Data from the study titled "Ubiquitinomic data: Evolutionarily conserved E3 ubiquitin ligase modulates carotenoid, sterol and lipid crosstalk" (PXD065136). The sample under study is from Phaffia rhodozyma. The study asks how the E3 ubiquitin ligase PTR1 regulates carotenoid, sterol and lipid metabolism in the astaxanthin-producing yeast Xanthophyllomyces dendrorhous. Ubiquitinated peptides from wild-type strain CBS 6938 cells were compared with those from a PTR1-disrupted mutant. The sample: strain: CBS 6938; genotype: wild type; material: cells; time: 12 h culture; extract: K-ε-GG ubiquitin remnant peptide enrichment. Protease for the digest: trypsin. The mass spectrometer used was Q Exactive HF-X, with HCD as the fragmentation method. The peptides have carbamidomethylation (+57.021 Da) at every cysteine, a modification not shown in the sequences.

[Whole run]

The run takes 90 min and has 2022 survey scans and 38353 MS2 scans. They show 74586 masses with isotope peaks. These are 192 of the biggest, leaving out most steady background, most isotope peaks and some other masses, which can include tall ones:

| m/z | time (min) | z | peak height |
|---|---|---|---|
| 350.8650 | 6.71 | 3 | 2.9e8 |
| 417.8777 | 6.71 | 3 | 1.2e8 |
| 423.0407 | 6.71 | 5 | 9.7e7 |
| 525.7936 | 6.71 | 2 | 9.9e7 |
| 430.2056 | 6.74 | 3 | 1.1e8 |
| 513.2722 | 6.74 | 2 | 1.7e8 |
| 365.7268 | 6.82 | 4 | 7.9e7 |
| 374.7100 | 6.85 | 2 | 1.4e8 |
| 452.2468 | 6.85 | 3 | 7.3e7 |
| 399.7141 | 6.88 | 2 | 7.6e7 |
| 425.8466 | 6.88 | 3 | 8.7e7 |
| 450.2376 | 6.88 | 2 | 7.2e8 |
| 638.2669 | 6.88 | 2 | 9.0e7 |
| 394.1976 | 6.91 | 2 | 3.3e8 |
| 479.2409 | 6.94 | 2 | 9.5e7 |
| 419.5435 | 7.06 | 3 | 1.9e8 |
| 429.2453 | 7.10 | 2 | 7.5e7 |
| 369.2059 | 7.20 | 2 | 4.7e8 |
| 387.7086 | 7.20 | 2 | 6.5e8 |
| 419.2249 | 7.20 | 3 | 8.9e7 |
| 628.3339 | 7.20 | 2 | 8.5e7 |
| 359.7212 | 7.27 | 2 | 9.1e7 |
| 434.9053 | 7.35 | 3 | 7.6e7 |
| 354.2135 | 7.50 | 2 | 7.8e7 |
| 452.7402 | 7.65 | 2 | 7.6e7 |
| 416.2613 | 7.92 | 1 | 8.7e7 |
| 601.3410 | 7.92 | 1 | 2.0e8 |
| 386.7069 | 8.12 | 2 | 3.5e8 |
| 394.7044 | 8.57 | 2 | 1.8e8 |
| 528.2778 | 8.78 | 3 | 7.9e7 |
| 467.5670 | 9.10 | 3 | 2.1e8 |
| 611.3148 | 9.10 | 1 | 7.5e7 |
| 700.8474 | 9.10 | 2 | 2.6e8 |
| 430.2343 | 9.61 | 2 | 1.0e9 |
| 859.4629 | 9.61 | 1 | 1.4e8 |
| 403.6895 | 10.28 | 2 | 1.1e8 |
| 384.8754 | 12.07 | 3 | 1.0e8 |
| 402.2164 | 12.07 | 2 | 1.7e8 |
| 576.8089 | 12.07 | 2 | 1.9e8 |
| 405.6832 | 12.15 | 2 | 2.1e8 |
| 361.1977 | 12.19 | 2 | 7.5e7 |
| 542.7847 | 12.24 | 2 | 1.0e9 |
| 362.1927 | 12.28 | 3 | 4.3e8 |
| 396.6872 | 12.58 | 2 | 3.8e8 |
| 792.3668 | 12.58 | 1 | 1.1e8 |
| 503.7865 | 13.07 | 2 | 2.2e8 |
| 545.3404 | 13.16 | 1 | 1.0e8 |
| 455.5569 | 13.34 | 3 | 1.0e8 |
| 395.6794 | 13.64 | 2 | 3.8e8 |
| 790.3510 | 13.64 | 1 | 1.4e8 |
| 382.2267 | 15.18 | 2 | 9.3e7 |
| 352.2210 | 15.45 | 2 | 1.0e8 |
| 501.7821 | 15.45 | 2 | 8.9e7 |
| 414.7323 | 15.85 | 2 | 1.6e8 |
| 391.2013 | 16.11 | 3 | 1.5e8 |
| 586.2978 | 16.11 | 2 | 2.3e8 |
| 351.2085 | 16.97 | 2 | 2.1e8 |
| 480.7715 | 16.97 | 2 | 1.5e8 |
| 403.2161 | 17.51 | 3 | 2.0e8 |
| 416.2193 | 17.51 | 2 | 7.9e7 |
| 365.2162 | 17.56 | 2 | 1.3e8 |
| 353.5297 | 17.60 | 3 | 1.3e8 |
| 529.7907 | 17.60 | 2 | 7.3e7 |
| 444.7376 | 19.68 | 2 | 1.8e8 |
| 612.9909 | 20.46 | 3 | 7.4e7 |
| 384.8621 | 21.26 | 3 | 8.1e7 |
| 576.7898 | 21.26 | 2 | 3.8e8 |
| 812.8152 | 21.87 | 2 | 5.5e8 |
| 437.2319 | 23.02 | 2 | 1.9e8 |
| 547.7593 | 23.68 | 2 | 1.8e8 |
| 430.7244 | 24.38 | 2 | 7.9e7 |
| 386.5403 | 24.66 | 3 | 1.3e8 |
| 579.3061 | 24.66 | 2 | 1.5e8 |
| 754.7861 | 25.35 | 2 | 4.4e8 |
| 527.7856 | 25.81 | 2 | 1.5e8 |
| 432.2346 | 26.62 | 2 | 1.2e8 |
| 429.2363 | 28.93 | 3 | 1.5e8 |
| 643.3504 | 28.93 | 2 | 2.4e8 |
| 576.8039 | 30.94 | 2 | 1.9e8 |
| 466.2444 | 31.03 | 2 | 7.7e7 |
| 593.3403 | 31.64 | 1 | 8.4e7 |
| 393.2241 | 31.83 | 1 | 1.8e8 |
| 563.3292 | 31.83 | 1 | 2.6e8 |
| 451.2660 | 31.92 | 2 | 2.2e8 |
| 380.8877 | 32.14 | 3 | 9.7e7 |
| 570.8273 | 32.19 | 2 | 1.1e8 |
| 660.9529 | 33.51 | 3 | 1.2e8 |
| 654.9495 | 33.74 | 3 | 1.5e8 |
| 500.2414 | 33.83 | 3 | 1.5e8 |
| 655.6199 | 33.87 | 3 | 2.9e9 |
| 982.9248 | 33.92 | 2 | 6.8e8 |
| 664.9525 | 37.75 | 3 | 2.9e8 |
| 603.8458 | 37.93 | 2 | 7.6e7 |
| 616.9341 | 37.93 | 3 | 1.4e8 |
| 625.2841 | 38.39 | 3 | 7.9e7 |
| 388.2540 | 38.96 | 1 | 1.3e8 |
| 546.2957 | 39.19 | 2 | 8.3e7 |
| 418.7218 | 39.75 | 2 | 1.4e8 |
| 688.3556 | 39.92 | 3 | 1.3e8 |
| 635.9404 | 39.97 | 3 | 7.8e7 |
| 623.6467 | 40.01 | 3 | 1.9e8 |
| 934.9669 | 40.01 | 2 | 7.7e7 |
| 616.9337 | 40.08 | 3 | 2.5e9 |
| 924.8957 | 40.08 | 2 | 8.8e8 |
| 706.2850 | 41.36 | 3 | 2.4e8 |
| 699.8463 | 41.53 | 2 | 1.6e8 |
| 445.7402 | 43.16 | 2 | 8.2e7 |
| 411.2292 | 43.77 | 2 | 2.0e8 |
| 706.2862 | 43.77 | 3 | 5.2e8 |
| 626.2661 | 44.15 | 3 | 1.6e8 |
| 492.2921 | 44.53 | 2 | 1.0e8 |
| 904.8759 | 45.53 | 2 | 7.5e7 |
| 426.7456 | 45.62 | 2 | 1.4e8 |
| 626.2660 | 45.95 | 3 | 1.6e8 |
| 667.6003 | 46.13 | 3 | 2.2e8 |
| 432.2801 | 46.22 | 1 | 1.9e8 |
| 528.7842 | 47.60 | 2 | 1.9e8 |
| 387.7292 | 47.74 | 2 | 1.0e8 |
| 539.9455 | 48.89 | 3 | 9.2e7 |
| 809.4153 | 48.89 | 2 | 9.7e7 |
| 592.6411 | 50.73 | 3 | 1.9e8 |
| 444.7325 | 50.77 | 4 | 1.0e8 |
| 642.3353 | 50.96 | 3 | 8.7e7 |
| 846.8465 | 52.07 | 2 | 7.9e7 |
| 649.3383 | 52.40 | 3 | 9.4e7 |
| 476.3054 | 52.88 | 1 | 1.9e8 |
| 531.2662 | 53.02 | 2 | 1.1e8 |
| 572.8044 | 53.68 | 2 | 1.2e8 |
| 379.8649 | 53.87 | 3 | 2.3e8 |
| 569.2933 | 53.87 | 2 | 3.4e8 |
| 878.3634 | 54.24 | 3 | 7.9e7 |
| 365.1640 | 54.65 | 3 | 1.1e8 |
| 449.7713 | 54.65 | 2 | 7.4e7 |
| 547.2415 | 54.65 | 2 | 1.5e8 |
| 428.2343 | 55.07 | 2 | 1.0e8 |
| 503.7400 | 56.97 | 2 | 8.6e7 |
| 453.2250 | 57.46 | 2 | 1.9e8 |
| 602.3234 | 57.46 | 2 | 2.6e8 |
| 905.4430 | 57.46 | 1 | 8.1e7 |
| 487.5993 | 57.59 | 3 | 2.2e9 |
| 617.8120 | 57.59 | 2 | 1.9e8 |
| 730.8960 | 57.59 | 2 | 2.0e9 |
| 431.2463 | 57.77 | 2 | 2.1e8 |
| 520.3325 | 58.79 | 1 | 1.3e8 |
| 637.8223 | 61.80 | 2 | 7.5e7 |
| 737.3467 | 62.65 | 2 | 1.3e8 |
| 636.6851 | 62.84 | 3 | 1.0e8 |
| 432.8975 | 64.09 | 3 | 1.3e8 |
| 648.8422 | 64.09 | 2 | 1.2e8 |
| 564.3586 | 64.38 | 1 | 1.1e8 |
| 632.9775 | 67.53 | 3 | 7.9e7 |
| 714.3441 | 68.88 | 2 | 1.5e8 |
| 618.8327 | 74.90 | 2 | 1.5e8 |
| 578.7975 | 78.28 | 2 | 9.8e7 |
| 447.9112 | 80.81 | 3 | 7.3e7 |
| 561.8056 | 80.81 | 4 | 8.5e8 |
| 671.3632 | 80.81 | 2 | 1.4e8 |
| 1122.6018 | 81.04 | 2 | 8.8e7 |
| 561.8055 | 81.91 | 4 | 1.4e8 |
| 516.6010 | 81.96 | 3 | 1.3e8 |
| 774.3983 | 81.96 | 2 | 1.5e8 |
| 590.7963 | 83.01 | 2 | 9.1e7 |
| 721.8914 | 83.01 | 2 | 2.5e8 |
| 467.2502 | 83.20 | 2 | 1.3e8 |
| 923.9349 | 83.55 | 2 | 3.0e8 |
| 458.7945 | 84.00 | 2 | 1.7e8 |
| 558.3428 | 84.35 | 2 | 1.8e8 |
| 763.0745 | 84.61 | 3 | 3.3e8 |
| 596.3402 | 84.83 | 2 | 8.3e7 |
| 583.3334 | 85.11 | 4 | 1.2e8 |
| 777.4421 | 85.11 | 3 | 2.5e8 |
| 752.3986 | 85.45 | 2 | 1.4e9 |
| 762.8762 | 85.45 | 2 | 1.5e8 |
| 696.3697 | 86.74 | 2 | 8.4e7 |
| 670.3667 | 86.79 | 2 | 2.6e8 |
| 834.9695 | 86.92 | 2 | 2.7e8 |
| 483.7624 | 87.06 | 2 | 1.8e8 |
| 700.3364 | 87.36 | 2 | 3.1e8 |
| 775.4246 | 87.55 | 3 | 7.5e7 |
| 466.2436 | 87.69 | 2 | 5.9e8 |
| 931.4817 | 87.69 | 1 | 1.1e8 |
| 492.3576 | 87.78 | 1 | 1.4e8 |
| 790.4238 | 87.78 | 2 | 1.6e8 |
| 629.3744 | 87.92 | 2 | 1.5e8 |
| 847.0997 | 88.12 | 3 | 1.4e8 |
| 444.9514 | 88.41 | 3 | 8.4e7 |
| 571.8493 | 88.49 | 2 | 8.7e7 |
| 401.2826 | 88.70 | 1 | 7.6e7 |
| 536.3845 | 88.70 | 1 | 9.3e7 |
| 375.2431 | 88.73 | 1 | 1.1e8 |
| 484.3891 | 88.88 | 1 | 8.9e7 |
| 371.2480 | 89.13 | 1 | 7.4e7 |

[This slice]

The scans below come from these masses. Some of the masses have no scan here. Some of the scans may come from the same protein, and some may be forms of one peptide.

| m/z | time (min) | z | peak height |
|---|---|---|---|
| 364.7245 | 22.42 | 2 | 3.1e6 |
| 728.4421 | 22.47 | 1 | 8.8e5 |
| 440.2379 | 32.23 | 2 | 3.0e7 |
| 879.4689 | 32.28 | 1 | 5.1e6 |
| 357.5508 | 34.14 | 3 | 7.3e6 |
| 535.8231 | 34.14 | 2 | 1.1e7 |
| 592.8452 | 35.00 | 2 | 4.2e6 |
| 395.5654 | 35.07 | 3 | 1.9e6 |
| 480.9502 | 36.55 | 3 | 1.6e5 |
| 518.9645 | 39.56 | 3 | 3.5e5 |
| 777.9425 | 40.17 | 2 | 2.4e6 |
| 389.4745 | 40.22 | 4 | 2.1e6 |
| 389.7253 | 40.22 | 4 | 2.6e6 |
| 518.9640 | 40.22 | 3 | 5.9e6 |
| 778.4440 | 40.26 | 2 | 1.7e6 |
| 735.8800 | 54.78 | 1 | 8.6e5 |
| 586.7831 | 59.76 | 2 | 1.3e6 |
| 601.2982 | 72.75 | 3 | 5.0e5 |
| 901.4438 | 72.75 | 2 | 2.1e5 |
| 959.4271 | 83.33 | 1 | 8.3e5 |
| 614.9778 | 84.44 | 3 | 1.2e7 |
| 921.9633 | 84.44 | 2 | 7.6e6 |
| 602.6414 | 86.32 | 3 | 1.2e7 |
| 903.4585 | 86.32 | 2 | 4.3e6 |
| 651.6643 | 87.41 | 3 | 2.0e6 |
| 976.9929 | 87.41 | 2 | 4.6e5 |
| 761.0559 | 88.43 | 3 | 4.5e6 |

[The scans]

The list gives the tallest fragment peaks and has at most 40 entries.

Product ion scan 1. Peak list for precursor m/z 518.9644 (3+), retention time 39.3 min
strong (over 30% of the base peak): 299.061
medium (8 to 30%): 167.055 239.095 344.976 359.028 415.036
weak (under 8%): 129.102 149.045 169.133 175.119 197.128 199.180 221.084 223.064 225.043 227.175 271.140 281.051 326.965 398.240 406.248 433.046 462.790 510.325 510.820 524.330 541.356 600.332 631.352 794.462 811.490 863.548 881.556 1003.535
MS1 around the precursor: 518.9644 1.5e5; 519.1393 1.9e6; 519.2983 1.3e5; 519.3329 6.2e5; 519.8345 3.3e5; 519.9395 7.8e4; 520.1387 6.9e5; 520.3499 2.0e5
Marked peaks:
175.119,y1
600.332,y10++
631.352,y5
1003.535,y8
Possible peptides:
#1 IK(+114.04)PVVCINKVDR, probability 0.90
From: Elongation factor 2 (A0A0F7SHF5, Phaffia rhodozyma)

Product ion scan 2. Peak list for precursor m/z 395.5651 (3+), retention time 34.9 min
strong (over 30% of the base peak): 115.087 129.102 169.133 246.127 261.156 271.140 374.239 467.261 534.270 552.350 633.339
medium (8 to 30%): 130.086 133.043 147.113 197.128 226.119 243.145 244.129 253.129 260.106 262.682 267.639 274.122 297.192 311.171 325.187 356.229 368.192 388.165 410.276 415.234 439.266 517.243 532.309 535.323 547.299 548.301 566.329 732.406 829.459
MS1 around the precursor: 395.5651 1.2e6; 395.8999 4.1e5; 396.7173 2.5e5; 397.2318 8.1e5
Compared with scan 1, this peptide measures about 370.20 Da lighter. Shifted by that mass, divided by the ion's charge: scan 1's y5 to 261.156 (y2 here), y8 to 633.339 (y5 here), y10++ to 415.234 (y7++ here).
Marked peaks:
129.102,y1-H2O
130.086,y1-NH3
133.043,Imm-C(cam)
147.113,y1
169.133,int. PV-CO
197.128,int. PV
243.145,y2-H2O
244.129,y2-NH3
246.127,int. CI-CO
260.106,int. VC
261.156,y2
267.639,y4++
274.122,int. CI
356.229,b2
374.239,y3
388.165,int. CIN
415.234,y7++
439.266,int. K(+114.04)PV
517.243,y4-NH3
534.270,y4
535.323,b4-NH3
552.350,b4
633.339,y5
732.406,y6
829.459,y7
Possible peptides:
#1 IK(+114.04)PVVCINK, probability 0.99
From: Elongation factor 2 (A0A0F7SHF5, Phaffia rhodozyma)

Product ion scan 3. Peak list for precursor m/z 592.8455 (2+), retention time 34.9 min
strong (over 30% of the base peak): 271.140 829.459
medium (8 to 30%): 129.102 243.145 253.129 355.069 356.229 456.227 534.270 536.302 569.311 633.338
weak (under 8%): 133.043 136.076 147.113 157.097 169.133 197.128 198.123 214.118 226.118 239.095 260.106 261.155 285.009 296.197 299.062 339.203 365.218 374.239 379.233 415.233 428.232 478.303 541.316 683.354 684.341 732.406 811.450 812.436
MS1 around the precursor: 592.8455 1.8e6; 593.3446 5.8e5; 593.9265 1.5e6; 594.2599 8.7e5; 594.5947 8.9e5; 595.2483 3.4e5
Same neutral mass as scan 2, at another charge and at about the same time. The peaks in common include scan 2's y1, y2, y3, y4, y5, y6, y7 and y7++.
Marked peaks:
129.102,y1-H2O
133.043,Imm-C(cam)
147.113,y1
169.133,int. PV-CO
197.128,int. PV
243.145,y2-H2O
260.106,int. VC
261.155,y2
296.197,int. PVV
339.203,b2-NH3
356.229,b2
374.239,y3
415.233,y7++
456.227,int. PVVC
534.270,y4
536.302,y8++
569.311,int. PVVCI
633.338,y5
683.354,int. PVVCIN
732.406,y6
811.450,b6
812.436,y7-NH3
829.459,y7
Possible peptides:
#1 IK(+114.04)PVVCINK, probability 0.99
From: Elongation factor 2 (A0A0F7SHF5, Phaffia rhodozyma)

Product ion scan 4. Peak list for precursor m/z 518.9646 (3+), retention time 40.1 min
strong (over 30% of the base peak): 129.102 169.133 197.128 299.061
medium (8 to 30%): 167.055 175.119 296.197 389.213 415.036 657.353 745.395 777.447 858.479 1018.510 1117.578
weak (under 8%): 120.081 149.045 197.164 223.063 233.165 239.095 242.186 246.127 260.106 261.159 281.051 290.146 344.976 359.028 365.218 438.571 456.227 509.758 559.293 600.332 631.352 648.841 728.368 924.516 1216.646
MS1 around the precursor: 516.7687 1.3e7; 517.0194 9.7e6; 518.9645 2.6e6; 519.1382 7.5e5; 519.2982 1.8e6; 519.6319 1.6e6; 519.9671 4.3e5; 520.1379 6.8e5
Marked peaks:
175.119,y1
242.186,b2
290.146,y2
296.197,int. PVV
389.213,y3
438.571,y10+++
456.227,int. PVVC
509.758,y7++
559.293,y8++
631.352,y4
648.841,y10-NH3++
657.353,y10++
728.368,y5-NH3
745.395,y5
858.479,y6
1018.510,y7
1117.578,y8
1216.646,y9
Possible peptides:
#1 IKPVVCINK(+114.04)VDR, probability 0.99
From: Elongation factor 2 (A0A0F7SHF5, Phaffia rhodozyma)

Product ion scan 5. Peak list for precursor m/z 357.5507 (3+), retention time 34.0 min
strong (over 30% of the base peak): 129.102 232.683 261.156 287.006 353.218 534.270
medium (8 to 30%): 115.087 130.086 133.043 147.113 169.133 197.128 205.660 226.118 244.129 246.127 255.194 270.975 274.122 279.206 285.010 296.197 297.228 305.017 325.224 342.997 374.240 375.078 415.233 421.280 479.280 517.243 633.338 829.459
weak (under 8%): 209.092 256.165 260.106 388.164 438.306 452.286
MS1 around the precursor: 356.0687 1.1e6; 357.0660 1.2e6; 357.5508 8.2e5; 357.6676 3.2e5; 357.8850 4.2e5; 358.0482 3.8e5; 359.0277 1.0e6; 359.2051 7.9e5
Against scan 2, this peptide measures about 114.04 Da lighter. The peaks in common include that scan's y1, y2, y3, y4, y5, y7 and y7++. Shifted by that mass: scan 2's b4 to 438.306.
Marked peaks:
129.102,y1-H2O
130.086,y1-NH3
133.043,Imm-C(cam)
147.113,y1
244.129,y2-NH3
261.156,y2
296.197,int. PVV
325.224,int. KPV
374.240,y3
388.164,int. CIN
415.233,y7++
421.280,b4-NH3
438.306,b4
479.280,y8++
517.243,y4-NH3
534.270,y4
633.338,y5
829.459,y7
Possible peptides:
#1 IKPVVCINK, probability 0.99
From: Elongation factor 2 (A0A0F7SHF5, Phaffia rhodozyma)

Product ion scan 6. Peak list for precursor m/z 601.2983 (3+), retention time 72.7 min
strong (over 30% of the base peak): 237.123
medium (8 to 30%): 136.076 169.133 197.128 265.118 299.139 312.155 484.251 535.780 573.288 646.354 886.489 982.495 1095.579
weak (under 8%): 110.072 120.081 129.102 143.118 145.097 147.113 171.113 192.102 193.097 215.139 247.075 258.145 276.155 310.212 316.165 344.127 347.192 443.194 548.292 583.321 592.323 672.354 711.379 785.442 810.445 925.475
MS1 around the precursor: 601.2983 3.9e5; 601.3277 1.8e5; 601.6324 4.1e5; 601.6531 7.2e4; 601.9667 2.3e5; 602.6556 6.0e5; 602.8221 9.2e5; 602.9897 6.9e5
Marked peaks:
110.072,Imm-H
129.102,y1-H2O
136.076,Imm-Y
143.118,int. LG-CO
147.113,y1
169.133,int. PV-CO
171.113,int. LG
197.128,int. PV
237.123,a2
247.075,int. MD
258.145,y2-H2O
265.118,b2
276.155,y2
310.212,int. PVL
312.155,int. DPV
344.127,int. MDP
347.192,y3
443.194,int. MDPV
484.251,y4
548.292,y10++
583.321,y5
646.354,y12++
711.379,y6
810.445,y7
925.475,y8
982.495,y9
1095.579,y10
Possible peptides:
#1 TYMDPVLGDVQVHAEK, probability 0.99
From: Elongation factor 2 (A0A0F7SHF5, Phaffia rhodozyma)

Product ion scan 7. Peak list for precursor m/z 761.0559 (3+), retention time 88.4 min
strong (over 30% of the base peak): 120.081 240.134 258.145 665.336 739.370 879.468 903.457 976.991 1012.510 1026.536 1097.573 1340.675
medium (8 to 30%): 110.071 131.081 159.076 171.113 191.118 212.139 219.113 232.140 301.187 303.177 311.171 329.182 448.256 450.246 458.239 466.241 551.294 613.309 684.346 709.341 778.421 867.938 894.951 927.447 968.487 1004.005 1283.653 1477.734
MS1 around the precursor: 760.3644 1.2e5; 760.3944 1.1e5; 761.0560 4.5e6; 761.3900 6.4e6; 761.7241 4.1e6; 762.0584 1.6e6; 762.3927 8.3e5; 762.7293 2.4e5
Marked peaks:
110.071,Imm-H
120.081,Imm-F
131.081,a2
159.076,b2
171.113,int. VA
191.118,int. AF-CO
219.113,int. AF
232.140,y2
240.134,b3-H2O
258.145,b3
301.187,a4
303.177,y3
311.171,b4-H2O
329.182,b4
450.246,y4
458.239,b5-H2O
551.294,y5
665.336,y6
739.370,y13++
778.421,y7
867.938,y16++
879.468,y8
894.951,y17-NH3++
903.457,y17++
968.487,y18-NH3++
976.991,y18++
1004.005,y19-NH3++
1012.510,y19++
1026.536,y9
1097.573,y10
1283.653,y11
1340.675,y12
1477.734,y13
Possible peptides:
#1 GTVAFASGLHGWAFTLNTFAGR, probability 0.99
From: Elongation factor 2 (A0A0F7SHF5, Phaffia rhodozyma)

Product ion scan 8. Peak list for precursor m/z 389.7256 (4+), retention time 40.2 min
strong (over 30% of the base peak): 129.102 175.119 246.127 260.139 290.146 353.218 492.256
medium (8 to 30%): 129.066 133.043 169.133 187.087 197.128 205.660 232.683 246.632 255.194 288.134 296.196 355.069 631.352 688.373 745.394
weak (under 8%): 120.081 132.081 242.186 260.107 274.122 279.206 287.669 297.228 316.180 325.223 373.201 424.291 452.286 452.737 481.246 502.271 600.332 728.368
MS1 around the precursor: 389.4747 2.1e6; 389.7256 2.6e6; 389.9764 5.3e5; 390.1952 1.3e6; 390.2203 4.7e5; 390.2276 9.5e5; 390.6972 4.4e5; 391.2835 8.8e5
Marked peaks:
133.043,Imm-C(cam)
175.119,y1
242.186,b2
290.146,y2
296.196,int. PVV
316.180,y4++
325.223,int. KPV
373.201,y5++
424.291,int. KPVV
631.352,y4
728.368,y5-NH3
745.394,y5
Possible peptides:
#1 IKPVVCINK(+114.04)VDR via the M+1 peak, probability 0.80
#2 IK(+114.04)PVVCINKVDR via the M+1 peak, probability 0.05
#3 something else, probability 0.15
Localization is not certain.
From: Elongation factor 2 (A0A0F7SHF5, Phaffia rhodozyma)

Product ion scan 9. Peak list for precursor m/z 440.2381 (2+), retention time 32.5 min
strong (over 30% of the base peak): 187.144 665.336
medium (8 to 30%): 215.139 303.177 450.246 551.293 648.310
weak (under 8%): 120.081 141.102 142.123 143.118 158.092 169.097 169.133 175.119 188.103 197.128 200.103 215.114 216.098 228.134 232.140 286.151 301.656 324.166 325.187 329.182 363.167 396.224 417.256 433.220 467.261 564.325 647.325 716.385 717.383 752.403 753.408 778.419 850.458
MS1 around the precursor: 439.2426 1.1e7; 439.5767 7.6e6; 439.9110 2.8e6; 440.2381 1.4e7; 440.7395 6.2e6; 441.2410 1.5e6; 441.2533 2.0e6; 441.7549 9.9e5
Compared with scan 7, this peptide measures about 1401.68 Da lighter. Shared peaks include scan 7's y2, y3, y4, y5, y6 and y7.
Marked peaks:
120.081,Imm-F
158.092,y1-NH3
175.119,y1
187.144,a2
188.103,int. NT-CO
197.128,b2-H2O
215.114,y2-NH3
215.139,b2
216.098,int. NT
228.134,int. LN
232.140,y2
286.151,y3-NH3
303.177,y3
324.166,y6-H2O++
329.182,b3
363.167,int. NTF
433.220,y4-NH3
450.246,y4
551.293,y5
647.325,y6-H2O
648.310,y6-NH3
665.336,y6
778.419,y7
Possible peptides:
#1 TLNTFAGR, probability 0.99
From: Elongation factor 2 (A0A0F7SHF5, Phaffia rhodozyma)

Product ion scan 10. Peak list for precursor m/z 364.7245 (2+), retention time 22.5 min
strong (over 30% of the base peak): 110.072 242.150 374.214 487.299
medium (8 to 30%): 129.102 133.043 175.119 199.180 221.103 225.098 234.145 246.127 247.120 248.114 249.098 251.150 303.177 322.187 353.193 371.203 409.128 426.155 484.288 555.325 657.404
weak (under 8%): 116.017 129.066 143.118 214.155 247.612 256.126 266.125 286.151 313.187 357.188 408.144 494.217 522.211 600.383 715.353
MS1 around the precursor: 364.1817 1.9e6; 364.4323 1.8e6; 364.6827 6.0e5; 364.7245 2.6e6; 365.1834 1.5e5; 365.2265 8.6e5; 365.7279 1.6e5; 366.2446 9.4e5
Marked peaks:
129.066,b2
175.119,y1
214.155,a3
242.150,b3
286.151,y3-NH3
303.177,y3
313.187,int. IAGA
357.188,y4-NH3
374.214,y4
487.299,y5
600.383,y6
657.404,y7
Possible peptides:
#1 AGIIAGAR, probability 0.99
From: Elongation factor 2 (A0A0F7SHF5, Phaffia rhodozyma)

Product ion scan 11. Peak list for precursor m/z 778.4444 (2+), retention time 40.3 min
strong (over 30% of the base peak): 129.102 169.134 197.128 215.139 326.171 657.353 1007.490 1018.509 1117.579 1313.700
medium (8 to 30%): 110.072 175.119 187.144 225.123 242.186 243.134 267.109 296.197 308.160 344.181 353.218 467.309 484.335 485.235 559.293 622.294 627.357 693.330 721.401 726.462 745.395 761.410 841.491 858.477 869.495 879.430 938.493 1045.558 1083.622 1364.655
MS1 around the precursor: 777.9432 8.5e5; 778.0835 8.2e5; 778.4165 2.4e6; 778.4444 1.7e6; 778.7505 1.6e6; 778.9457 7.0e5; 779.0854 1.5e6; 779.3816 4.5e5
Marked peaks:
175.119,y1
242.186,b2
296.197,int. PVV
559.293,y8++
657.353,y10++
721.401,y11++
745.395,y5
858.477,y6
1018.509,y7
1117.579,y8
1313.700,y10
Possible peptides:
#1 IKPVVCINK(+114.04)VDR via the M+1 peak, probability 0.99
From: Elongation factor 2 (A0A0F7SHF5, Phaffia rhodozyma)

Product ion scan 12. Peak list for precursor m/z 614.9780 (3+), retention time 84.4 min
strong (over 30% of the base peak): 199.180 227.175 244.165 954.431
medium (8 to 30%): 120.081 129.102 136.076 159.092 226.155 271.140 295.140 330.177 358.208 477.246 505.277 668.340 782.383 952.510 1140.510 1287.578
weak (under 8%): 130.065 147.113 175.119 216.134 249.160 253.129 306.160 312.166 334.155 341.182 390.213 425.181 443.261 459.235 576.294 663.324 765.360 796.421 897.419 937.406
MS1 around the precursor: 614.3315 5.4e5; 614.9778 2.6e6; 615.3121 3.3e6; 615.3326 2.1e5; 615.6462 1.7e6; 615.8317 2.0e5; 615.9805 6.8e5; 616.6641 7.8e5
Marked peaks:
120.081,Imm-F
129.102,y1-H2O
136.076,Imm-Y
147.113,y1
159.092,Imm-W
199.180,a2
226.155,y2-H2O
227.175,b2
244.165,y2
306.160,int. FW-CO
312.166,int. SK(+114.04)-H2O
330.177,int. SK(+114.04)
334.155,int. FW
341.182,y3-NH3
358.208,y3
390.213,int. K(+114.04)F
425.181,int. NYF
443.261,int. LSK(+114.04)
459.235,int. SK(+114.04)F-H2O
477.246,int. SK(+114.04)F
505.277,y4
576.294,int. K(+114.04)FW
663.324,int. SK(+114.04)FW
668.340,y5
765.360,y11++
782.383,y6
937.406,y8-NH3
954.431,y8
1140.510,y9
1287.578,y10
Possible peptides:
#1 LLSK(+114.04)FWGDNYFNPK, probability 0.99
From: Elongation factor 2 (A0A0F7SHF5, Phaffia rhodozyma)

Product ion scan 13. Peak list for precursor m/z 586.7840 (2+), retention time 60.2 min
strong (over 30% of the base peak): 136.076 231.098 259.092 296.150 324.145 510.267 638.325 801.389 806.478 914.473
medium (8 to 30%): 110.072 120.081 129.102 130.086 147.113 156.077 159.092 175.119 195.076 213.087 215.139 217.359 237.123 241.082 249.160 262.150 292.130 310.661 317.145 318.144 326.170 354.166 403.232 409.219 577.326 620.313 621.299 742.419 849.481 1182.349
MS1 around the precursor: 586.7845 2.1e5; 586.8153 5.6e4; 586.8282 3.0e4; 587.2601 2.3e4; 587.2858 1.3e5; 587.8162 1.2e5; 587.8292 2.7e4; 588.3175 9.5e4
Marked peaks:
120.081,Imm-F
136.076,Imm-Y
175.119,y1
231.098,a2
241.082,b2-H2O
259.092,b2
262.150,y2
292.130,int. YQ
310.661,y5-H2O++
354.166,b3-H2O
409.219,y3
510.267,y4
620.313,y5-H2O
621.299,y5-NH3
638.325,y5
801.389,y6
914.473,y7
Possible peptides:
#1 EELYQTFSR, probability 0.99
From: Elongation factor 2 (A0A0F7SHF5, Phaffia rhodozyma)

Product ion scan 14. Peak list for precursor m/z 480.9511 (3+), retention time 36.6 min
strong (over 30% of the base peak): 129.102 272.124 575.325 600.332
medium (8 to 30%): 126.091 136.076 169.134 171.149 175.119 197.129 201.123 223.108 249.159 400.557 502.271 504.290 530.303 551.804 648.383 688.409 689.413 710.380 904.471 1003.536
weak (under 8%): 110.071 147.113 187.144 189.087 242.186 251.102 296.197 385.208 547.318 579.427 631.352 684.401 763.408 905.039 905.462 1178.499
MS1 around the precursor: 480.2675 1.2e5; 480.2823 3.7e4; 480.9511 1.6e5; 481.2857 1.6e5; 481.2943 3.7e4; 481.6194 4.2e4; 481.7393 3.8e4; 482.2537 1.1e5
Compared with scan 1, the neutral mass is about 114.04 Da lighter. Shared peaks include that scan's y1, y5, y8 and y10++.
Marked peaks:
175.119,y1
242.186,b2
296.197,int. PVV
400.557,y10+++
502.271,y8++
551.804,y9++
600.332,y10++
631.352,y5
904.471,y7
1003.536,y8
Possible peptides:
#1 IKPVVCINKVDR, probability 0.99
From: Elongation factor 2 (A0A0F7SHF5, Phaffia rhodozyma)

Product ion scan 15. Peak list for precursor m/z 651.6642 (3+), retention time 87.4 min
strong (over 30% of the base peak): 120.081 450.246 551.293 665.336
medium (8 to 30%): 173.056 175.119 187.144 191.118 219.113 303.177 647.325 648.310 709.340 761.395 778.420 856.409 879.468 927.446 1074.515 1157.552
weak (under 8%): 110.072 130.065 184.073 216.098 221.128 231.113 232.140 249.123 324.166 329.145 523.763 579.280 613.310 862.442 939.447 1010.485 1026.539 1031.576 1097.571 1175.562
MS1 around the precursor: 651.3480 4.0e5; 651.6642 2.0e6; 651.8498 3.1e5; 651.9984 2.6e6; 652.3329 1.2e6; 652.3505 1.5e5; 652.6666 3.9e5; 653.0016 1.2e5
Compared with scan 7, the neutral mass is about 328.18 Da lighter. Recurring here: scan 7's y3, y4, y5, y6, y7, y8, y9 and y10.
Marked peaks:
110.072,Imm-H
120.081,Imm-F
175.119,y1
191.118,a2
216.098,int. NT
219.113,b2
221.128,int. FT-CO
231.113,int. FT-H2O
232.140,y2
249.123,int. FT
303.177,y3
324.166,y6-H2O++
450.246,y4
551.293,y5
579.280,b11-H2O++
613.310,b6
647.325,y6-H2O
648.310,y6-NH3
665.336,y6
761.395,y7-NH3
778.420,y7
856.409,b8
862.442,y8-NH3
879.468,y8
927.446,b9
1026.539,y9
1074.515,b10
1097.571,y10
1157.552,b11-H2O
1175.562,b11
Possible peptides:
#1 FASGLHGWAFTLNTFAGR, probability 0.99
From: Elongation factor 2 (A0A0F7SHF5, Phaffia rhodozyma)

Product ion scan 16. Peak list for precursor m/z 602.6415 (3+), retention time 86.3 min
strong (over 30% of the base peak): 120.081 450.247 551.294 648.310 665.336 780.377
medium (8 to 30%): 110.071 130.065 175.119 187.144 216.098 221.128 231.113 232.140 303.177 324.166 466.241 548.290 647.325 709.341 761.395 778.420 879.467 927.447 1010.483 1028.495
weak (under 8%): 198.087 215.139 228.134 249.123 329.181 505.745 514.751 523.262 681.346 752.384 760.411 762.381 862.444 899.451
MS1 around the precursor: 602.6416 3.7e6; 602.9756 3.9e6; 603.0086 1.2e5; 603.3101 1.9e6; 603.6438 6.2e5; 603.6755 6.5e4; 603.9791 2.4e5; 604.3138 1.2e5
Relative to scan 15, the neutral mass is about 147.07 Da lighter. The peaks in common include scan 15's y1, y2, y3, y4, y5, y6, y7 and y8. Moved by the same mass: scan 15's b6 to 466.241 (b5 here), b8 to 709.341 (b7 here), b9 to 780.377 (b8 here), b10 to 927.447 (b9 here), b11 to 1028.495 (b10 here).
Marked peaks:
110.071,Imm-H
120.081,Imm-F
175.119,y1
187.144,int. TL-CO
198.087,b3-H2O
215.139,int. TL
216.098,b3
221.128,int. FT-CO
228.134,int. LN
231.113,int. FT-H2O
232.140,y2
249.123,int. FT
303.177,y3
324.166,y6-H2O++
329.181,b4
450.247,y4
466.241,b5
505.745,b10-H2O++
514.751,b10++
523.262,b6
551.294,y5
647.325,y6-H2O
648.310,y6-NH3
665.336,y6
681.346,a7
709.341,b7
752.384,a8
760.411,y7-H2O
761.395,y7-NH3
778.420,y7
780.377,b8
862.444,y8-NH3
879.467,y8
899.451,a9
927.447,b9
1010.483,b10-H2O
1028.495,b10
Possible peptides:
#1 ASGLHGWAFTLNTFAGR, probability 0.99
From: Elongation factor 2 (A0A0F7SHF5, Phaffia rhodozyma)

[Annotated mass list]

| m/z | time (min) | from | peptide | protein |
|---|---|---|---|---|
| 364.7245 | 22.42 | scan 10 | AGIIAGAR | Elongation factor 2 (A0A0F7SHF5) |
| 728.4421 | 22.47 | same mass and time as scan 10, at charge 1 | AGIIAGAR | Elongation factor 2 (A0A0F7SHF5) |
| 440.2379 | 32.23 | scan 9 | TLNTFAGR | Elongation factor 2 (A0A0F7SHF5) |
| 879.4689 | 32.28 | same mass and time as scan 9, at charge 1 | TLNTFAGR | Elongation factor 2 (A0A0F7SHF5) |
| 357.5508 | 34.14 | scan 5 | IKPVVCINK | Elongation factor 2 (A0A0F7SHF5) |
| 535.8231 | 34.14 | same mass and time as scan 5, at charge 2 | IKPVVCINK | Elongation factor 2 (A0A0F7SHF5) |
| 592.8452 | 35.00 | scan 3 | IK(+114.04)PVVCINK | Elongation factor 2 (A0A0F7SHF5) |
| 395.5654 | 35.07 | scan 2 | IK(+114.04)PVVCINK | Elongation factor 2 (A0A0F7SHF5) |
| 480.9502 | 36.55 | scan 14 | IKPVVCINKVDR | Elongation factor 2 (A0A0F7SHF5) |
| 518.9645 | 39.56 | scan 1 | IK(+114.04)PVVCINKVDR | Elongation factor 2 (A0A0F7SHF5) |
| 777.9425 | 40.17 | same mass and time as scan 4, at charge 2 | IKPVVCINK(+114.04)VDR | Elongation factor 2 (A0A0F7SHF5) |
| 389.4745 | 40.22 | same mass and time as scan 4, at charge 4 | IKPVVCINK(+114.04)VDR | Elongation factor 2 (A0A0F7SHF5) |
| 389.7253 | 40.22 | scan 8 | IKPVVCINK(+114.04)VDR via the M+1 peak (site uncertain) | Elongation factor 2 (A0A0F7SHF5) |
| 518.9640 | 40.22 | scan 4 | IKPVVCINK(+114.04)VDR | Elongation factor 2 (A0A0F7SHF5) |
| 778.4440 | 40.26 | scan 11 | IKPVVCINK(+114.04)VDR via the M+1 peak | Elongation factor 2 (A0A0F7SHF5) |
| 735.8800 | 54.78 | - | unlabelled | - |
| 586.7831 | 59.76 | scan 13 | EELYQTFSR | Elongation factor 2 (A0A0F7SHF5) |
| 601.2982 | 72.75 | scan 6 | TYMDPVLGDVQVHAEK | Elongation factor 2 (A0A0F7SHF5) |
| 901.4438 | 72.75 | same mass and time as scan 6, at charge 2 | TYMDPVLGDVQVHAEK | Elongation factor 2 (A0A0F7SHF5) |
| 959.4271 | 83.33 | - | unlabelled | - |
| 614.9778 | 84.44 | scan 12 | LLSK(+114.04)FWGDNYFNPK | Elongation factor 2 (A0A0F7SHF5) |
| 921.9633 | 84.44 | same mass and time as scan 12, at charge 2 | LLSK(+114.04)FWGDNYFNPK | Elongation factor 2 (A0A0F7SHF5) |
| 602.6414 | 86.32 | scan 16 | ASGLHGWAFTLNTFAGR | Elongation factor 2 (A0A0F7SHF5) |
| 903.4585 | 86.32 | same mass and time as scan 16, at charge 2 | ASGLHGWAFTLNTFAGR | Elongation factor 2 (A0A0F7SHF5) |
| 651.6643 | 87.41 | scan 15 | FASGLHGWAFTLNTFAGR | Elongation factor 2 (A0A0F7SHF5) |
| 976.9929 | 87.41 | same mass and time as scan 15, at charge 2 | FASGLHGWAFTLNTFAGR | Elongation factor 2 (A0A0F7SHF5) |
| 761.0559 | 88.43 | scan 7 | GTVAFASGLHGWAFTLNTFAGR | Elongation factor 2 (A0A0F7SHF5) |

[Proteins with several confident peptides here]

- Scans 1, 2, 3, 4, 5, 6, 7, 8, 9, 10, 11, 12, 13, 14, 15 and 16: 10 peptides of Elongation factor 2 (A0A0F7SHF5, Phaffia rhodozyma). These scans cover residues 35-42, 143-154, 164-172, 183-220 and 232-245 of its 834 residues.